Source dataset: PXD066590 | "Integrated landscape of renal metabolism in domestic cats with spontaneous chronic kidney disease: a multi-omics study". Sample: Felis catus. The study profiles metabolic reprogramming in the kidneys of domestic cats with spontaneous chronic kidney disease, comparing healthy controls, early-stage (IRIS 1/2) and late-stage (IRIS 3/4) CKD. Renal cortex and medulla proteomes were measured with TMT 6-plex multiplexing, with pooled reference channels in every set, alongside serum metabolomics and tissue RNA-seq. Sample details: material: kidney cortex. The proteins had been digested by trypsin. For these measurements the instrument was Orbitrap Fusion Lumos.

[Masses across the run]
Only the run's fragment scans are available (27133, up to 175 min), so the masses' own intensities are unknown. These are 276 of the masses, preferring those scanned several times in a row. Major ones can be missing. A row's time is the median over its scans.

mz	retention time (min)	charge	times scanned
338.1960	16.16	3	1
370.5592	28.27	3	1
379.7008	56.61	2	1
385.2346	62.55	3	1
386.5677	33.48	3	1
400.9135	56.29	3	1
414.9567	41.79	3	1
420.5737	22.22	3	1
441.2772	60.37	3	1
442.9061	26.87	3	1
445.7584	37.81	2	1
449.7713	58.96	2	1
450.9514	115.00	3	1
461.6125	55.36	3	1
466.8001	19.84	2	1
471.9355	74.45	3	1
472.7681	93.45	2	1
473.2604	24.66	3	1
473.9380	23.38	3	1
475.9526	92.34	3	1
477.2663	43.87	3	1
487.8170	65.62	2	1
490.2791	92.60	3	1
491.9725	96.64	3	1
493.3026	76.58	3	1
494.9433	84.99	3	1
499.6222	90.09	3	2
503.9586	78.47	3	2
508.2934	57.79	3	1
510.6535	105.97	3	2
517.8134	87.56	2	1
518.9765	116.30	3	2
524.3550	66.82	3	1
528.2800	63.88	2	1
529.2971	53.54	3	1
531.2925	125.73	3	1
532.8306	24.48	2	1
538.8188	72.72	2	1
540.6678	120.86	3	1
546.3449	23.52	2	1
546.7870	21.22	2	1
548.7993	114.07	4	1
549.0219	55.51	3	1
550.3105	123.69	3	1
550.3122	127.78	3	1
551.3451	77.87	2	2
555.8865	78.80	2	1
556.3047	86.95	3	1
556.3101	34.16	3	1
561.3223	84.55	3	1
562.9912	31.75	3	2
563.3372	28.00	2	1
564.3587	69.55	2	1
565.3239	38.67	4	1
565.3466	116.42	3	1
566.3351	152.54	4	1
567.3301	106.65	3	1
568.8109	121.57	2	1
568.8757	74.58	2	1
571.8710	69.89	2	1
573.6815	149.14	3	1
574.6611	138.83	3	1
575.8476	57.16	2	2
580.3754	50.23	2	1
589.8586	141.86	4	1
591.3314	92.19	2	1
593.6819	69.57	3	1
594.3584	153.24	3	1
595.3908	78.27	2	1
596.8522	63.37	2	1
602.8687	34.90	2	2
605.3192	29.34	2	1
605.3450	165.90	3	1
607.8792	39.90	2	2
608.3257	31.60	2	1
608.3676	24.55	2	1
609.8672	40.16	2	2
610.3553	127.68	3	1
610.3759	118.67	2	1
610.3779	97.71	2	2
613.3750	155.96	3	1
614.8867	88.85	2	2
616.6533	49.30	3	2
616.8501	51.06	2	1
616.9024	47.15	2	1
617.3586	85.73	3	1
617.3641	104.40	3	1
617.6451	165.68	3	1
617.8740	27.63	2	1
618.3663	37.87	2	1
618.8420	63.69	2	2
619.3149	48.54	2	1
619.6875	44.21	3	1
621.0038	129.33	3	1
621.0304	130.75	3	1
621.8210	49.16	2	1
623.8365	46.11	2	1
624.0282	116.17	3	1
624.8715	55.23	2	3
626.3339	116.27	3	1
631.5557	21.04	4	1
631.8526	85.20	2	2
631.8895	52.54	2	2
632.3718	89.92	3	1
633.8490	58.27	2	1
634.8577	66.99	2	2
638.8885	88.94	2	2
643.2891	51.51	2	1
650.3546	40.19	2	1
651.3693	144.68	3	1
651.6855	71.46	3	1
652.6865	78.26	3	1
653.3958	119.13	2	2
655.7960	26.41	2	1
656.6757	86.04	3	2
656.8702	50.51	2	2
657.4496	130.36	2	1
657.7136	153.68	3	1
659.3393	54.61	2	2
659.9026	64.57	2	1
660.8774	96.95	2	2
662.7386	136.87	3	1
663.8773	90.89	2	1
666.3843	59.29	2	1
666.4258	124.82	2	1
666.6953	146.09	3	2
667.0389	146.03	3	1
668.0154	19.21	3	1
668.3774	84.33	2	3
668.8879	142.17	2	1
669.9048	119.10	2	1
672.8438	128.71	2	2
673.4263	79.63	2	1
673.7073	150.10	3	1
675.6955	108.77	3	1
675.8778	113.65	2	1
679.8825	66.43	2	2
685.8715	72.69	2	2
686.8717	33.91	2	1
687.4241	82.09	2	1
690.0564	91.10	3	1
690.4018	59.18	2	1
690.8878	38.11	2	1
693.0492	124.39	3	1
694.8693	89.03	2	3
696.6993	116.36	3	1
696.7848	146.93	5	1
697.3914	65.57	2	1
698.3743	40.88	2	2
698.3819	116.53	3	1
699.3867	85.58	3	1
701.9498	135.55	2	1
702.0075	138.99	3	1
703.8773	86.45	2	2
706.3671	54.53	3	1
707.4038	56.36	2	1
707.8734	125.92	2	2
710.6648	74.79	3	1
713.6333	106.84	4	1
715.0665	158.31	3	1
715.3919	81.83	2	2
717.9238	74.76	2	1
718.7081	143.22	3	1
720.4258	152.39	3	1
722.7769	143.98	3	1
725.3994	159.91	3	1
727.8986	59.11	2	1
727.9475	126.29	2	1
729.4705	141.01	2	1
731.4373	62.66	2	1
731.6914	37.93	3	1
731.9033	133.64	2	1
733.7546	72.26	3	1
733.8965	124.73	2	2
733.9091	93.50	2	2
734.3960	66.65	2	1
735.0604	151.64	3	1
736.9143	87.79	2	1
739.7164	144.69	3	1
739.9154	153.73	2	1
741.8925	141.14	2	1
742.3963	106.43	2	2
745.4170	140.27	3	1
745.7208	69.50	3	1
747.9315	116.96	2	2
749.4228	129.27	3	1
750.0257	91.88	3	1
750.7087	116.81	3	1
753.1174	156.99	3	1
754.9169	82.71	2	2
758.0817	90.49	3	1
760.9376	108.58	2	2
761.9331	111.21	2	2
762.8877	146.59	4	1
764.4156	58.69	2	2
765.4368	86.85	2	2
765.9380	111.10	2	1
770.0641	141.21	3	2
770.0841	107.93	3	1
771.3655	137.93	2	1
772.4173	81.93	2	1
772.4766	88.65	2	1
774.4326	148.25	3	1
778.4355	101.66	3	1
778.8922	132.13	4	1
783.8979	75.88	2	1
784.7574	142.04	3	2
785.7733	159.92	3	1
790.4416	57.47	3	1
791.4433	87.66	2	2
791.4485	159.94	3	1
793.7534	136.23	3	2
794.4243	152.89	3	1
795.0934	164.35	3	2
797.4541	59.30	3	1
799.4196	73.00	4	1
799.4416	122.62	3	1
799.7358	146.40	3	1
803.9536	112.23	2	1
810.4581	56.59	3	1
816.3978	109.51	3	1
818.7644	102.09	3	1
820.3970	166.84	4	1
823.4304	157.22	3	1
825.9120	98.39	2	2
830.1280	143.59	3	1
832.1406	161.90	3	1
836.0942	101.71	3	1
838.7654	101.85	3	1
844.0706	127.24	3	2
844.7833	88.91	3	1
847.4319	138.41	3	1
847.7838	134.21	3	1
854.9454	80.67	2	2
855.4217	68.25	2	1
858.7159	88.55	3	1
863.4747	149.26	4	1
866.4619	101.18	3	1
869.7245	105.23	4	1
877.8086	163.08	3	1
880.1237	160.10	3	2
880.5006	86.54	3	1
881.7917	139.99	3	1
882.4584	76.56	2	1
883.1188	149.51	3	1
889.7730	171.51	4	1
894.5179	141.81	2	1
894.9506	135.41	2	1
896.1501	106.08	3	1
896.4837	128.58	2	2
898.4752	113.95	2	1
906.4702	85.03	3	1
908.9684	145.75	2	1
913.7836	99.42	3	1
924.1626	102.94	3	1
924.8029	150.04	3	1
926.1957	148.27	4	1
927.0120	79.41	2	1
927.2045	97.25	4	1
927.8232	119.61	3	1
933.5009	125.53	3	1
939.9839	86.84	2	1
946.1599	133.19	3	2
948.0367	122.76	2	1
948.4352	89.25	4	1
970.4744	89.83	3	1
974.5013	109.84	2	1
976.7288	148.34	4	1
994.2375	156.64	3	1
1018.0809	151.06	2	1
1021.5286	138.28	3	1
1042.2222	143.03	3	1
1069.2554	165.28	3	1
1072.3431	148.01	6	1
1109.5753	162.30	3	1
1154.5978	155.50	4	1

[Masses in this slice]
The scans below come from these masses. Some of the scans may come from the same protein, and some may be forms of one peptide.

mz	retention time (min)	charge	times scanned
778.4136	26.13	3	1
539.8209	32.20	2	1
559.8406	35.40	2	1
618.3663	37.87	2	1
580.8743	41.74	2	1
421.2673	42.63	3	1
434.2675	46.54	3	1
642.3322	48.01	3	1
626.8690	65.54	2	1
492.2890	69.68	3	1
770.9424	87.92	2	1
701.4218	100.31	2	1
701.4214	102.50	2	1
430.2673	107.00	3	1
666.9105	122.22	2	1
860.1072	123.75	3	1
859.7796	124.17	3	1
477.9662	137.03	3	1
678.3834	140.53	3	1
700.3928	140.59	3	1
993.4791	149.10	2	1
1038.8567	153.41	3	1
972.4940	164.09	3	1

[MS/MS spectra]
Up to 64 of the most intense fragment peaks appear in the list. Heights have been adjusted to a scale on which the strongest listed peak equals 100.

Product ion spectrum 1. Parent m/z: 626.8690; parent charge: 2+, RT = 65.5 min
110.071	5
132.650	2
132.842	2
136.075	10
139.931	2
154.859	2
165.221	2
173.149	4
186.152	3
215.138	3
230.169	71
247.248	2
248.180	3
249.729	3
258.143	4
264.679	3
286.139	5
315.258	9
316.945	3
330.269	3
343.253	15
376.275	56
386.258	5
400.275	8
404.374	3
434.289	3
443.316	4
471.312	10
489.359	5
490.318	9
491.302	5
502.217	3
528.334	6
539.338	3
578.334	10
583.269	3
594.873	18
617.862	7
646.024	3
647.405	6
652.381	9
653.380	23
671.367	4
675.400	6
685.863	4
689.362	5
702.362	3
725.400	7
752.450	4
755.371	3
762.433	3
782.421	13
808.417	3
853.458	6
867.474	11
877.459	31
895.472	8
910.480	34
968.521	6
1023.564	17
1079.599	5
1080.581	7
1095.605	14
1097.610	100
Peak labels: y1 (376.275), y2 (491.302), y3 (578.334), y4 (725.400), y5 (782.421), y6 (853.458), y7 (910.480), b1 (343.253), b2 (400.275), b3 (471.312), b4 (528.334), b5 (675.400), b6 (762.433), b7 (877.459), a1 (315.258), a3 (443.316), a5 (647.405), prec-18^2+ (617.862), whole tag (230.169)
Peptide candidates:
1. [+229.1629]-LGAGFSDK[+229.1629] | 99%

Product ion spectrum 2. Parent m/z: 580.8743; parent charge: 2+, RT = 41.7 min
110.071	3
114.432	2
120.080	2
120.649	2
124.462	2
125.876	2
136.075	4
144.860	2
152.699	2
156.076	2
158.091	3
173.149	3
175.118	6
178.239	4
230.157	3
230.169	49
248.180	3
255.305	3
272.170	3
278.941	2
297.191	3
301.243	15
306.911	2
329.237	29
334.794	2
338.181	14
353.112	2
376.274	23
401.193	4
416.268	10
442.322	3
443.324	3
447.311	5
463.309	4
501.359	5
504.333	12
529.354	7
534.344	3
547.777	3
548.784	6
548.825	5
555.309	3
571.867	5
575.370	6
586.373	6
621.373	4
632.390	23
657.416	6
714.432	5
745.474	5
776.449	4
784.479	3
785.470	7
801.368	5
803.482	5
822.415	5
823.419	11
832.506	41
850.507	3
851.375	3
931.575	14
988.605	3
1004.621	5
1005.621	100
Peak labels: y1 (376.274), y2 (447.311), y3 (504.333), y4 (575.370), y5 (632.390), y6 (745.474), y7 (832.506), b1 (329.237), b2 (416.268), b3 (529.354), b4 (586.373), b5 (657.416), b6 (714.432), b7 (785.470), a1 (301.243), a3 (501.359), prec-18^2+ (571.867), whole tag (230.169)
Peptide candidates:
1. [+229.1629]-VSLGAGAK[+229.1629] | 99%

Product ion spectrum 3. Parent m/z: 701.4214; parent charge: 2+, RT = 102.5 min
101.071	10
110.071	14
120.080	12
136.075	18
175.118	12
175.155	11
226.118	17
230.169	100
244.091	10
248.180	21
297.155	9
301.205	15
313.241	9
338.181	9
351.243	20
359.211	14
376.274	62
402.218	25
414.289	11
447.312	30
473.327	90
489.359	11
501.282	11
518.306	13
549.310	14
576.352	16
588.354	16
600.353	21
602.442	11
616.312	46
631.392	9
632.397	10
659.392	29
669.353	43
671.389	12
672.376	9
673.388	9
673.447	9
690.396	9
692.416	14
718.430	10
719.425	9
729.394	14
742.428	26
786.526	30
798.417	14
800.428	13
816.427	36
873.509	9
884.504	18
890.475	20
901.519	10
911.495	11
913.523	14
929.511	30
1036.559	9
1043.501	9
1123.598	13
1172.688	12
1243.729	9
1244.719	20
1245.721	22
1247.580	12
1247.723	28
Peak labels: y1 (376.274), y2 (473.327), y4 (673.447), y5 (786.526), b2 (402.218), b3 (501.282), b4 (616.312), b5 (729.394), b6 (816.427), b7 (929.511), b6-18 (798.417), b7-18 (911.495), a7 (901.519), prec-18^2+ (692.416), whole tag (230.169)
Peptide candidates:
1. [+229.1629]-GDVDLSLPK[+229.1629] | 99%

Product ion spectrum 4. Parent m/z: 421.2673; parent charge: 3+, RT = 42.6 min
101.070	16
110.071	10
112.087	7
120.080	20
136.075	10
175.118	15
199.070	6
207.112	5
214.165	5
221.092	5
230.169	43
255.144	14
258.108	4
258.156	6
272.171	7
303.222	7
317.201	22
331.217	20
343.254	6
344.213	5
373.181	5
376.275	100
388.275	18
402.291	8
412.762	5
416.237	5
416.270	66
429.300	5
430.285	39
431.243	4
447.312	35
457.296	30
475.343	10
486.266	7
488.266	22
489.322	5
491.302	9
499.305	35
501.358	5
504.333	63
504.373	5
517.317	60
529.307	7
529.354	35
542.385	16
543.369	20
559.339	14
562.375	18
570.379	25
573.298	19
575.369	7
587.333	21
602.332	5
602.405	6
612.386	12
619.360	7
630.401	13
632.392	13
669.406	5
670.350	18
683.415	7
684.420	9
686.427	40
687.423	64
Relative to scan 2, the neutral mass is about 101.05 Da heavier. The peaks in common include that scan's y1, y2, y3, y4 and y5. Moved by the same mass: scan 2's b1 to 430.285 (b2 here), b2 to 517.317 (b3 here), b3 to 630.401 (b4 here), b4 to 687.423 (b5 here).
Peak labels: y1 (376.275), y2 (447.312), y3 (504.333), y4 (575.369), y5 (632.392), b1 (331.217), b2 (430.285), b3 (517.317), b4 (630.401), b5 (687.423), y2-18 (429.300), b3-18 (499.305), b4-18 (612.386), b5-18 (669.406), a1 (303.222), a2 (402.291), a3 (489.322), a4 (602.405), whole tag (230.169)
Peptide candidates:
1. [+229.1629]-TVSLGAGAK[+229.1629] | 99%

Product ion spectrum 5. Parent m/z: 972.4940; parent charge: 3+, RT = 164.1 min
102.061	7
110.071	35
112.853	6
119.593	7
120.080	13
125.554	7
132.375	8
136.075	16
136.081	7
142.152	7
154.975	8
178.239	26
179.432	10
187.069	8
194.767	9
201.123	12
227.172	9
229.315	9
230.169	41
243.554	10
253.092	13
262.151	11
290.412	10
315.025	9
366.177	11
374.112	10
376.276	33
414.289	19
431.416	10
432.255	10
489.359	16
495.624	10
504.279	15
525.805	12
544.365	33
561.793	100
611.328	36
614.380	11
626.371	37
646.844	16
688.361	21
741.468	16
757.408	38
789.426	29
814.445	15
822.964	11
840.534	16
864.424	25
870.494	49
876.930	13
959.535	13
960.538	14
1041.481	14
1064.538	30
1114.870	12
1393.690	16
Peak labels: y8 (864.424), y10 (1064.538), b2 (414.289), b4 (626.371), b5 (757.408), b6 (870.494), b7^2+ (504.279), b8^2+ (561.793), b9^2+ (611.328), b10^2+ (646.844), b14^2+ (876.930), b11-18^2+ (688.361), int SL (201.123), int HD (253.092), int LHD (366.177), Imm-H (110.071), whole tag (230.169)
Peptide candidates:
1. [+229.1629]-AIPDMLHDVATETEVSLGSMLAETR | 99%

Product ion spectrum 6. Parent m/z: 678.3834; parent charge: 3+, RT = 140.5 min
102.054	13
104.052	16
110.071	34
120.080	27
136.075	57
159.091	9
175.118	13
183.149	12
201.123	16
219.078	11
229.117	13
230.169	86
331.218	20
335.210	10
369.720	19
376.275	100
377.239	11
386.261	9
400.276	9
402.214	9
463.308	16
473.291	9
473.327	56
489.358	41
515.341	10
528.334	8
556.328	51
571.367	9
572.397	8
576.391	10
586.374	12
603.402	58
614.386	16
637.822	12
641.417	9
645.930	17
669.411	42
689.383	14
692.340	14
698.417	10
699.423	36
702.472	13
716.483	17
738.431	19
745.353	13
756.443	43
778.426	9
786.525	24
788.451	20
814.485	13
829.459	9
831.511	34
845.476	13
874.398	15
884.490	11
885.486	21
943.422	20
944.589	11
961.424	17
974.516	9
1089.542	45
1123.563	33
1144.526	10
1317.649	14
Peak labels: y1 (376.275), y2 (489.358), y3 (603.402), y4 (716.483), y5 (831.511), y6 (944.589), b1 (331.218), b3 (556.328), b4 (669.411), b5 (756.443), b7 (974.516), b8 (1089.542), b10 (1317.649), y3-17 (586.374), y5-17 (814.485), b5-18 (738.431), a2 (400.276), a3 (528.334), a4 (641.417), int IS (201.123), int SM (219.078), int DI (229.117), Imm-M (104.052), whole tag (230.169)
Peptide candidates:
1. [+229.1629]-TPQISMSDIDLNLK[+229.1629] | 99%

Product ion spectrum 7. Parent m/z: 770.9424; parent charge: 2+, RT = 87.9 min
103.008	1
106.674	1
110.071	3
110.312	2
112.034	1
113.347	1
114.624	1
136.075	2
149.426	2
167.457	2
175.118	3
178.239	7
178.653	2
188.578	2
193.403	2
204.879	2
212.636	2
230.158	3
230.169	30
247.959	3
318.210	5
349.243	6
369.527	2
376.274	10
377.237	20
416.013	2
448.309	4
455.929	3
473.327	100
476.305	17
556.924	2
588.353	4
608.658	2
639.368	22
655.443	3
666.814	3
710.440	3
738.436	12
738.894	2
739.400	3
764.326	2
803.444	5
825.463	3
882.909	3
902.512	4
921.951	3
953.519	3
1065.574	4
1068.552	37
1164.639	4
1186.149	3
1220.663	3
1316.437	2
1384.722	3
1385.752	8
Peak labels: y1 (376.274), y2 (473.327), y3 (588.353), y5 (803.444), y6 (902.512), y7 (1065.574), y8 (1164.639), b1 (377.237), b2 (476.305), b3 (639.368), b4 (738.436), b5 (825.463), b6 (953.519), b7 (1068.552), a1 (349.243), a2 (448.309), a4 (710.440), Imm-Y (136.075), whole tag (230.169)
Peptide candidates:
1. [+229.1629]-FVYVSQDPK[+229.1629] | 99%

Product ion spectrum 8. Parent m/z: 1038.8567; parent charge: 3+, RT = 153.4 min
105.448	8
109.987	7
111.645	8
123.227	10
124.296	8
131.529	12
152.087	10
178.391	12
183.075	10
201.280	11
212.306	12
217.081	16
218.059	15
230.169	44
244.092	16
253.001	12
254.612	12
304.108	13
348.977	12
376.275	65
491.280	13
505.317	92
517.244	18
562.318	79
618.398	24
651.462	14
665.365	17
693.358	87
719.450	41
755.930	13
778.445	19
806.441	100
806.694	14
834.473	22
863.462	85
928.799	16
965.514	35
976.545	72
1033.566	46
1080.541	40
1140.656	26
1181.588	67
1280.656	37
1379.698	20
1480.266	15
Peak labels: y1 (376.275), y2 (505.317), y3 (618.398), y4 (719.450), y5 (834.473), y6 (965.514), y7 (1080.541), y8 (1181.588), y9 (1280.656), b2 (491.280), b3 (562.318), b4 (693.358), b5 (806.441), b6 (863.462), b7 (976.545), b8 (1033.566), a4 (665.365), a5 (778.445), int TD (217.081), int GC[+57.0215] (218.059), int GEG (244.092), whole tag (230.169)
Peptide candidates:
1. [+229.1629]-NFAMIGLGC[+57.0215]GEGGEIVVTDMDTIEK[+229.1629] | 99%

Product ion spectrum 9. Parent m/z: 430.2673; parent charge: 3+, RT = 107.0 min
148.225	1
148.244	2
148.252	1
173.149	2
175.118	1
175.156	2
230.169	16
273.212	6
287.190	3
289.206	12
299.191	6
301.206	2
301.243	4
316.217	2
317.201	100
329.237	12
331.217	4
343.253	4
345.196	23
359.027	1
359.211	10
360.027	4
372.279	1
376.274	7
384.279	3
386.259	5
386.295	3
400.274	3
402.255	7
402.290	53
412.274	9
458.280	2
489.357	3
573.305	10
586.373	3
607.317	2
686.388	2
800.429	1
Peak labels: y1 (376.274), y2 (489.357), b1 (345.196), b2 (458.280), b3 (573.305), b4 (686.388), b5 (800.429), y3-17 (586.373), a1 (317.201), whole tag (230.169)
Peptide candidates:
1. [+229.1629]-DIDLNLK[+229.1629] | 30%
2. [+229.1629]-DLDINLK[+229.1629] | 30%
3. [+229.1629]-DLDLNLK[+229.1629] | 30%

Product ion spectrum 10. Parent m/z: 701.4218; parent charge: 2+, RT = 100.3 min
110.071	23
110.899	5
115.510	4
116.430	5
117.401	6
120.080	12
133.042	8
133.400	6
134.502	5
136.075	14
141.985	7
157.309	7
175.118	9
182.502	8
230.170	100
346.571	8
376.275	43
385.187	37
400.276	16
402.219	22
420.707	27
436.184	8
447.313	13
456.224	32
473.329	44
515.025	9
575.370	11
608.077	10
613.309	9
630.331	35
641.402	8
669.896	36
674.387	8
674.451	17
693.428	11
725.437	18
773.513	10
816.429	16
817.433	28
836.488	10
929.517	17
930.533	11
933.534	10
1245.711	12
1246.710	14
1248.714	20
Peak labels: y1 (376.275), y2 (473.329), b2 (402.219), b4 (630.331), b6 (816.429), b7 (929.517), whole tag (230.170), b7 iso1 (930.533)
Peptide candidates:
1. [+229.1629]-GDIDVSLPK[+229.1629] | 99%

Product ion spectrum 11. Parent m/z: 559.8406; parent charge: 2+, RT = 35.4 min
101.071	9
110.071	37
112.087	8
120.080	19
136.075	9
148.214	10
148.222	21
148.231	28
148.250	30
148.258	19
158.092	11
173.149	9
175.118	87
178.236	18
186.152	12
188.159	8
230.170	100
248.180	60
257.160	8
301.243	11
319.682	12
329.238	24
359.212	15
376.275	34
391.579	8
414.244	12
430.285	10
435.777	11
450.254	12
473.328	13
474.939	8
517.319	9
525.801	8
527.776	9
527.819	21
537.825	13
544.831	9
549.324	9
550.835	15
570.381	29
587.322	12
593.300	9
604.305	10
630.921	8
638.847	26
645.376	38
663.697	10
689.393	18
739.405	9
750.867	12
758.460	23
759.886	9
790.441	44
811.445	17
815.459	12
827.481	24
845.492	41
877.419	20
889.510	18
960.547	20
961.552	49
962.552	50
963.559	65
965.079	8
Peak labels: y1 (175.118), y6 (689.393), y7 (790.441), b1 (329.238), b2 (430.285), b3 (517.319), b4 (645.376), b5 (758.460), b6 (845.492), y1-17 (158.092), y2-17 (257.160), b6-18 (827.481), a1 (301.243), prec-18^2+ (550.835), Imm-Q (101.071), Imm-R-17 (112.087), whole tag (230.170)
Peptide candidates:
1. [+229.1629]-VTSQLSVR | 99%

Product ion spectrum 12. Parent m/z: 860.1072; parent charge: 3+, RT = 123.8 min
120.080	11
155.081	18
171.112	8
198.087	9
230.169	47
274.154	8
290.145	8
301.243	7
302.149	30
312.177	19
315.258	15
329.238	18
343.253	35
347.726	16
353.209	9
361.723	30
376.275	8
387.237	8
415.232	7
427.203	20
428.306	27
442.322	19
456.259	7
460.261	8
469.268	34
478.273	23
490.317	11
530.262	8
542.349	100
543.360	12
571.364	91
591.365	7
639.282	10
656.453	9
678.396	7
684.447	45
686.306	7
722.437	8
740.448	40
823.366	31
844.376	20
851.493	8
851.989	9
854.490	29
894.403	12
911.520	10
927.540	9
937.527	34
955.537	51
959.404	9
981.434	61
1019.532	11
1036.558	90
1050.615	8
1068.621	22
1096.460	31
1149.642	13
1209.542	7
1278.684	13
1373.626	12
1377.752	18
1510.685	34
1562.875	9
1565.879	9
Peak labels: y2 (312.177), y3 (427.203), y5 (639.282), y7 (823.366), y8 (894.403), y9 (981.434), y10 (1096.460), y11 (1209.542), y14 (1510.685), b1 (329.238), b2 (428.306), b3 (542.349), b5 (740.448), b6 (854.490), b7 (955.537), b8 (1068.621), b5-18 (722.437), b7-18 (937.527), b8-18 (1050.615), a1 (301.243), a7 (927.540), int PG (155.081), int PGF (302.149), int IPGF (415.232), int PGFLN[+0.9840] (530.262), Imm-F (120.080), whole tag (230.169), b3 iso1 (543.360)
Peptide candidates:
1. [+229.1629]-VVNPTNTIPGFLN[+0.9840]SAPSPDDRH | 40%
2. other | 60%

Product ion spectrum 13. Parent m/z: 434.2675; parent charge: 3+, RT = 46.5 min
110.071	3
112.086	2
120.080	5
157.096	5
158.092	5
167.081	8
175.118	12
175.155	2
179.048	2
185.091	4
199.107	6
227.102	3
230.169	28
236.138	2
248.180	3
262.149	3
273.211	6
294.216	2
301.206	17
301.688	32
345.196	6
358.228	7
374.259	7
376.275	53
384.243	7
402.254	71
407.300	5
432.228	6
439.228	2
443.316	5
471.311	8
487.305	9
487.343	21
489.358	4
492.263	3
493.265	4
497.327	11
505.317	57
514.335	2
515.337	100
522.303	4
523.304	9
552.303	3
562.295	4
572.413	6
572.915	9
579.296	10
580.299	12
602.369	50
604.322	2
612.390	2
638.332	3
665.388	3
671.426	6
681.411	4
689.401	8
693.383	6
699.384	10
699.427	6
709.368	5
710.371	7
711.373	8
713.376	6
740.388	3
Peak labels: y1 (376.275), y2 (505.317), y3 (602.369), y3^2+ (301.688), y4 (689.401), b1 (301.206), b2 (402.254), b3 (515.337), b4 (612.390), b5 (699.427), y2-18 (487.305), b2-18 (384.243), b3-18 (497.327), b5-18 (681.411), a1 (273.211), a2 (374.259), a3 (487.343), a5 (671.426), int PS-28 (157.096), int PS-18 (167.081), int PS (185.091), int PE-28 (199.107), int PE (227.102), whole tag (230.169)
Peptide candidates:
1. [+229.1629]-ATLPSPEK[+229.1629] | 99%

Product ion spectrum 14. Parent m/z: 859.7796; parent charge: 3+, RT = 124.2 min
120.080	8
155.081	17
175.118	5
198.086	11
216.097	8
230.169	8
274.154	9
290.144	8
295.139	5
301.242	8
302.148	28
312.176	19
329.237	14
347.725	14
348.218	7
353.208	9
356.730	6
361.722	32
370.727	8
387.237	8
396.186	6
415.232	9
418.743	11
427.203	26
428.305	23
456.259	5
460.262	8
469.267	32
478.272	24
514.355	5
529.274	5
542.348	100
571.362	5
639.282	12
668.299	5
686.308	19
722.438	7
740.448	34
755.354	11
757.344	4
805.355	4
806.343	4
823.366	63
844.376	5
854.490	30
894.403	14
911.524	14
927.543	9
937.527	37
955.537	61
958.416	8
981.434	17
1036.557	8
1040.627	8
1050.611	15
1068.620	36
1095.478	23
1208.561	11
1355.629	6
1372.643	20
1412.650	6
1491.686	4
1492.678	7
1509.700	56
Peak labels: y2 (312.176), y3 (427.203), y5 (639.282), y7 (823.366), y8 (894.403), y9 (981.434), y10 (1095.478), y11 (1208.561), y12 (1355.629), y13 (1412.650), y14 (1509.700), y14^2+ (755.354), b1 (329.237), b2 (428.305), b3 (542.348), b5 (740.448), b6 (854.490), b7 (955.537), b8 (1068.620), y7-18 (805.355), y7-17 (806.343), y14-18 (1491.686), y14-17 (1492.678), b5-18 (722.438), b7-18 (937.527), b8-18 (1050.611), a1 (301.242), a3 (514.355), a7 (927.543), a8 (1040.627), int PG (155.081), int TN-18 (198.086), int TN (216.097), int PGF (302.148), int IPGF (415.232), int PGFLN (529.274), int PSPDDR (668.299), Imm-F (120.080), whole tag (230.169)
Peptide candidates:
1. [+229.1629]-VVNPTNTIPGFLNSAPSPDDRH | 99%

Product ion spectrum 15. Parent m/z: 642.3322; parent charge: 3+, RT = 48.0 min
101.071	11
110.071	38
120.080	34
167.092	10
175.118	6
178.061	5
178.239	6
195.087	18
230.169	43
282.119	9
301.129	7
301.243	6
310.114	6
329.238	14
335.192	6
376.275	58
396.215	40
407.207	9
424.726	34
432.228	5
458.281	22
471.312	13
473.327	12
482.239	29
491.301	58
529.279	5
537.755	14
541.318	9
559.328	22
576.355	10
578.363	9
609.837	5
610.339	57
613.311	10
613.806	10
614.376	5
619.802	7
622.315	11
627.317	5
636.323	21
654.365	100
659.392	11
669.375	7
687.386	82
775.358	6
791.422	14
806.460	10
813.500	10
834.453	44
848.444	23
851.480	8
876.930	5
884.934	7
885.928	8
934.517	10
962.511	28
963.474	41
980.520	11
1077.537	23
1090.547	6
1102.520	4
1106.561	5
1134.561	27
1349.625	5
Peak labels: y1 (376.275), y2 (491.301), y3 (654.365), y4 (791.422), y4^2+ (396.215), y5 (848.444), y5^2+ (424.726), y6 (963.474), y6^2+ (482.239), y8^2+ (619.802), b1 (329.238), b2 (458.281), b3 (559.328), b4 (687.386), b5 (834.453), b6 (962.511), b7 (1077.537), b8 (1134.561), b11^2+ (775.358), y7-17^2+ (537.755), y9-17 (1349.625), b3-18 (541.318), b4-18 (669.375), a1 (301.243), a4 (659.392), a5 (806.460), a6 (934.517), a8 (1106.561), int GH-28 (167.092), int GH (195.087), int HY (301.129), int N[+0.9840]GH (310.114), Imm-Q (101.071), Imm-H (110.071), Imm-F (120.080), whole tag (230.169)
Peptide candidates:
1. [+229.1629]-VETQFQN[+0.9840]GHYDK[+229.1629] | 99%

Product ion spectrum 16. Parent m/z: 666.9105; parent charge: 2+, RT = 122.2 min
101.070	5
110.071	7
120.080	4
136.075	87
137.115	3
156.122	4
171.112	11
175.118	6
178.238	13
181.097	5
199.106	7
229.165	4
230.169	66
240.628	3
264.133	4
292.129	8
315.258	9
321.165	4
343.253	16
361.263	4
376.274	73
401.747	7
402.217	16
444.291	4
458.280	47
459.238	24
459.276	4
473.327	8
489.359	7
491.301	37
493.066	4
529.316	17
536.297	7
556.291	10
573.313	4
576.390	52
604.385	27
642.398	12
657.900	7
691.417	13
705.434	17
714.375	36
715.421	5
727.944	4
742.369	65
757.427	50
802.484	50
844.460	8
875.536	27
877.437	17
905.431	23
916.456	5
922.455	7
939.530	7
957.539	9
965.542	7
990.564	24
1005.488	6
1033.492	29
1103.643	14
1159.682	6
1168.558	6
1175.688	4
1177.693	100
Peak labels: y1 (376.274), y2 (489.359), y3 (576.390), y4 (691.417), y6 (875.536), y7 (990.564), b1 (343.253), b2 (458.280), b3 (529.316), b4 (642.398), b5 (757.427), b6 (844.460), b7 (957.539), b7-18 (939.530), a1 (315.258), prec-18^2+ (657.900), whole tag (230.169), b2 iso1 (459.276)
Peptide candidates:
1. [+229.1629]-LDALDSIK[+229.1629] | 99%

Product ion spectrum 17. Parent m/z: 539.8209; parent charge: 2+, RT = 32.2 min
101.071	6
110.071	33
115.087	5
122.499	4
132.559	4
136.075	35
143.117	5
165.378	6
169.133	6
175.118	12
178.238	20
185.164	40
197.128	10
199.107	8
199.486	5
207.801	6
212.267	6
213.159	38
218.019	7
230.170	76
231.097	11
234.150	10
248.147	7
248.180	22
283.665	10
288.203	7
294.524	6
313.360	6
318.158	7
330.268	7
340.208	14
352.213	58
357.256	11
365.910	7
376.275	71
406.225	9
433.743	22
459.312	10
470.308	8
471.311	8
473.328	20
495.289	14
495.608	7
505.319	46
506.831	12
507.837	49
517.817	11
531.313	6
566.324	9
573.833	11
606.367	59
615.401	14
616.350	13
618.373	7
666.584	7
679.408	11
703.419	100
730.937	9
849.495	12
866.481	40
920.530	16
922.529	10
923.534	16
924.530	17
Peak labels: y1 (376.275), y2 (505.319), y3 (606.367), y4 (703.419), y4^2+ (352.213), y5 (866.481), y5^2+ (433.743), b2 (213.159), a2 (185.164), int PT (199.107), int TE (231.097), Imm-Y (136.075), whole tag (230.170)
Peptide candidates:
1. IVYPTEK[+229.1629] | 99%

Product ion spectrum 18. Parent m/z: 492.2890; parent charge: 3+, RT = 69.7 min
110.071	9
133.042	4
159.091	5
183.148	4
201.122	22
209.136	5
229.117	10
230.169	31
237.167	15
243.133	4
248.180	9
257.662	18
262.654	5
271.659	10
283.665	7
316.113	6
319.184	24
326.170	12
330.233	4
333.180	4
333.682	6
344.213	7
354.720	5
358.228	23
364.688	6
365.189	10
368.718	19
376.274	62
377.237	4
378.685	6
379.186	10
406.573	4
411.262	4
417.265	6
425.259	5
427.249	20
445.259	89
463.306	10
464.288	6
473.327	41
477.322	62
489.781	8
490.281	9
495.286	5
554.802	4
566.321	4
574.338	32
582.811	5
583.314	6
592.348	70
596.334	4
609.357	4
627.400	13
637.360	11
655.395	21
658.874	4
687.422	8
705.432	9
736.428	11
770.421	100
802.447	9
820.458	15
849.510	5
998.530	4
Peak labels: y1 (376.274), y2 (477.322), y3 (592.348), y4 (705.432), y5 (820.458), b1 (358.228), b2 (445.259), b4 (655.395), b5 (770.421), b7 (998.530), y3-18 (574.338), y4-18 (687.422), y4-18^2+ (344.213), y5-18 (802.447), b2-18 (427.249), a1 (330.233), a2 (417.265), a4 (627.400), int ID-28 (201.122), int ID (229.117), int PID (326.170), whole tag (230.169)
Peptide candidates:
1. [+229.1629]-QSPIDIDTK[+229.1629] | 99%

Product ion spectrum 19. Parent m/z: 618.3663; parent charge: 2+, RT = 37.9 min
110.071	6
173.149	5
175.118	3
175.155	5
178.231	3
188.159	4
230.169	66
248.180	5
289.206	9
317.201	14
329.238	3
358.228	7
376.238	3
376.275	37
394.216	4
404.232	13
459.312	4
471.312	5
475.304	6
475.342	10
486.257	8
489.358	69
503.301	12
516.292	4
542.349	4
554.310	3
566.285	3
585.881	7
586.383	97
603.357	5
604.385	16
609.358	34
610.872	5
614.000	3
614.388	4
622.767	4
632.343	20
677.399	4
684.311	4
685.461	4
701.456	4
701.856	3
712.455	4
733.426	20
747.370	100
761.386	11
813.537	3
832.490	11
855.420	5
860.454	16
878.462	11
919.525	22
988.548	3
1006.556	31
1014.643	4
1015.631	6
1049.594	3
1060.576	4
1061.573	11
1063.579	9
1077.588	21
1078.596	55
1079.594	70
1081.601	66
Peak labels: y1 (376.275), y2 (489.358), y3 (604.385), y4 (733.426), y5 (832.490), y6 (919.525), b1 (317.201), b2 (404.232), b3 (503.301), b4 (632.343), b5 (747.370), b6 (860.454), a1 (289.206), a2 (376.238), a3 (475.304), prec-18^2+ (609.358), whole tag (230.169)
Peptide candidates:
1. [+229.1629]-SSVEDIK[+229.1629] | 99%

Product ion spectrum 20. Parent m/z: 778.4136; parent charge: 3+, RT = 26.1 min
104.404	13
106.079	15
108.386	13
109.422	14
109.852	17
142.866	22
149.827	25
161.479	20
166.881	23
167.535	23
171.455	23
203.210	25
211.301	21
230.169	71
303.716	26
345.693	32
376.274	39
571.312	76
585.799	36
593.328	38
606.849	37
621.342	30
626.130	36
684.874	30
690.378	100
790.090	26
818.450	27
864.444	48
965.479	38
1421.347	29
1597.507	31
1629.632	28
Peak labels: y1 (376.274), y3 (593.328), y4 (690.378), y4^2+ (345.693), y6 (864.444), b9^2+ (571.312), b11^2+ (684.874), whole tag (230.169)
Peptide candidates:
1. [+229.1629]-RGPEVTSQGVQTSSPGC[+57.0215]K[+229.1629] | 90%

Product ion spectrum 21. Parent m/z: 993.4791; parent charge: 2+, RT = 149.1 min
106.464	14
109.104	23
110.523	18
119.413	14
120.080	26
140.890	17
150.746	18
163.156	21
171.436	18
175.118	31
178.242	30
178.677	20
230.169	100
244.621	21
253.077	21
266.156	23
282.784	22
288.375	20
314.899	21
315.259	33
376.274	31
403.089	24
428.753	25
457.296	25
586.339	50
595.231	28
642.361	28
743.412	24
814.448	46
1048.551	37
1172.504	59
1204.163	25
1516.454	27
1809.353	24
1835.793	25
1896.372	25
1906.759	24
Peak labels: y1 (175.118), y4 (595.231), y9 (1172.504), b2 (457.296), b3 (586.339), b5 (814.448), b7 (1048.551), a1 (315.259), whole tag (230.169)
Peptide candidates:
1. [+229.1629]-LNEIDAYLTEC[+57.0215]MER | 90%

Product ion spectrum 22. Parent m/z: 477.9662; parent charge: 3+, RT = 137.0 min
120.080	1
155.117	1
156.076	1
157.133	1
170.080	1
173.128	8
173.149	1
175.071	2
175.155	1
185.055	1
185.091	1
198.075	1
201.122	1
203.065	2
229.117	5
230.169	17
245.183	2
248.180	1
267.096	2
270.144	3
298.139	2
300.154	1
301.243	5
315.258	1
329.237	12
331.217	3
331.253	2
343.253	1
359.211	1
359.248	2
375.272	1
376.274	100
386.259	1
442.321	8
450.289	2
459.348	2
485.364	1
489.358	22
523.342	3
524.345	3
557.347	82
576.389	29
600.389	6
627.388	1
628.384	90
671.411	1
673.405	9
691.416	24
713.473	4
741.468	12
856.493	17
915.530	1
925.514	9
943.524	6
Compared with scan 16, this peptide measures about 99.07 Da heavier. Recurring here: that scan's y1, y2, y3 and y4. Shifted by that mass: scan 16's b1 to 442.321 (b2 here), b2 to 557.347 (b3 here), b3 to 628.384 (b4 here), b4 to 741.468 (b5 here), b5 to 856.493 (b6 here).
Peak labels: y1 (376.274), y2 (489.358), y2^2+ (245.183), y3 (576.389), y4 (691.416), b1 (329.237), b2 (442.321), b3 (557.347), b4 (628.384), b5 (741.468), b6 (856.493), b7 (943.524), y1-17 (359.248), y4-18 (673.405), b7-18 (925.514), a1 (301.243), a4 (600.389), a5 (713.473), a7 (915.530), int SI-28 (173.128), int DS-28 (175.071), int DS-18 (185.055), int SI (201.122), int DS (203.065), int LD (229.117), int LDA (300.154), whole tag (230.169)
Peptide candidates:
1. [+229.1629]-VLDALDSIK[+229.1629] | 99%

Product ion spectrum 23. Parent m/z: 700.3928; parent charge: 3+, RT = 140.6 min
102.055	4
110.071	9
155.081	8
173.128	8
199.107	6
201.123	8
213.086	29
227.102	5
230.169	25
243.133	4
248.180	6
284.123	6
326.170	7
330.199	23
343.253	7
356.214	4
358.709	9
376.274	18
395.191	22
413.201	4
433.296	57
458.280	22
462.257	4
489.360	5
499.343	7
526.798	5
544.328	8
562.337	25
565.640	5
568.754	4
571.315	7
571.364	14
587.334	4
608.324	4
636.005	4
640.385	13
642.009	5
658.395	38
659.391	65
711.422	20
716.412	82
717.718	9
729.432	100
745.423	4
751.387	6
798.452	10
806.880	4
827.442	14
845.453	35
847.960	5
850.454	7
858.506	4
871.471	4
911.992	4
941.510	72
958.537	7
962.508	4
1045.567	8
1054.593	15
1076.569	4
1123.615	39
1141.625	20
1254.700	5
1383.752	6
Peak labels: y1 (376.274), y2 (433.296), y3 (562.337), y4 (659.391), y4^2+ (330.199), y5 (716.412), y5^2+ (358.709), y6 (845.453), y7 (958.537), y8 (1045.567), b1 (343.253), b2 (458.280), b3 (571.364), b4 (658.395), b5 (729.432), b7 (941.510), b8 (1054.593), b9 (1141.625), b10 (1254.700), b11 (1383.752), y3-18 (544.328), y6-18 (827.442), y9-17^2+ (571.315), b4-18 (640.385), b5-18 (711.422), b9-18 (1123.615), int GP (155.081), int IS-28 (173.128), int PE-28 (199.107), int IS (201.123), int PD (213.086), int PE (227.102), int LE (243.133), int APD (284.123), int PDL (326.170), int PDLS (413.201), Imm-E (102.055), whole tag (230.169)
Peptide candidates:
1. [+229.1629]-IDISAPDLSLEGPEGK[+229.1629] | 99%

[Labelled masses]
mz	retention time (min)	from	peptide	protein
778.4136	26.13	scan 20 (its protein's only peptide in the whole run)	[+229.1629]-RGPEVTSQGVQTSSPGC[+57.0215]K[+229.1629]	ATXN2 (rests on one peptide)
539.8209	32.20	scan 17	IVYPTEK[+229.1629]	LASP1
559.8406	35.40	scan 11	[+229.1629]-VTSQLSVR	MRPL45
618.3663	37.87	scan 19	[+229.1629]-SSVEDIK[+229.1629]	NPM1
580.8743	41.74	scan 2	[+229.1629]-VSLGAGAK[+229.1629]	NPM1
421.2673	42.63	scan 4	[+229.1629]-TVSLGAGAK[+229.1629]	NPM1
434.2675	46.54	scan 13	[+229.1629]-ATLPSPEK[+229.1629]	UBA1
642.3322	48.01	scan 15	[+229.1629]-VETQFQN[+0.9840]GHYDK[+229.1629]	ACACA
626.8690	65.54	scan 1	[+229.1629]-LGAGFSDK[+229.1629]	HADHB
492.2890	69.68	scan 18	[+229.1629]-QSPIDIDTK[+229.1629]	CA2
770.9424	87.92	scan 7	[+229.1629]-FVYVSQDPK[+229.1629]	HADHB
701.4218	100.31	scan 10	[+229.1629]-GDIDVSLPK[+229.1629]	AHNAK
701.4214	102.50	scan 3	[+229.1629]-GDVDLSLPK[+229.1629]	AHNAK
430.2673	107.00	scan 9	[+229.1629]-DIDLNLK[+229.1629] (I or L uncertain)	AHNAK
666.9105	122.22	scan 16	[+229.1629]-LDALDSIK[+229.1629]	CA2
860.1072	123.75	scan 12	[+229.1629]-VVNPTNTIPGFLN[+0.9840]SAPSPDDRH (only a guess)	SERPINA4, if the peptide is right
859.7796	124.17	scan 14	[+229.1629]-VVNPTNTIPGFLNSAPSPDDRH	SERPINA4
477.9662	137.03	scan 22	[+229.1629]-VLDALDSIK[+229.1629]	CA2
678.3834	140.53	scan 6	[+229.1629]-TPQISMSDIDLNLK[+229.1629]	AHNAK
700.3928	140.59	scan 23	[+229.1629]-IDISAPDLSLEGPEGK[+229.1629]	AHNAK
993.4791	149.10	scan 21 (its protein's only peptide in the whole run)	[+229.1629]-LNEIDAYLTEC[+57.0215]MER	ENTPD1 (rests on one peptide)
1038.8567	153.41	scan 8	[+229.1629]-NFAMIGLGC[+57.0215]GEGGEIVVTDMDTIEK[+229.1629]	UBA1
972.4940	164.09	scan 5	[+229.1629]-AIPDMLHDVATETEVSLGSMLAETR	TDRKH

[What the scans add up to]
- Scans 1 and 7: 2 peptides of Trifunctional enzyme subunit beta, mitochondrial (HADHB, A0ABI7XL76). These scans cover residues 156-163 and 375-383 of its 509 residues.
- Scans 2, 4 and 19: 3 peptides of Nucleophosmin (NPM1, A0ABI7YEU4). These scans cover residues 46-54 and 242-248 of its 294 residues.
- Scans 3, 6, 9, 10 and 23: 5 peptides of PDZ domain-containing protein (AHNAK, A0ABI8ARC1). These scans cover residues 1032-1047, 3082-3088, 3546-3554, 4462-4470 and 4503-4516 of its 5751 residues.
- Scans 8 and 13: 2 peptides of Ubiquitin-like modifier-activating enzyme 1 (UBA1, A0ABI7WAR7). These scans cover residues 500-524 and 845-852 of its 1072 residues.
- Scans 16, 18 and 22: 3 peptides of Carbonic anhydrase (CA2, A0ABI7XXV4). These scans cover residues 28-36 and 159-167 of its 260 residues.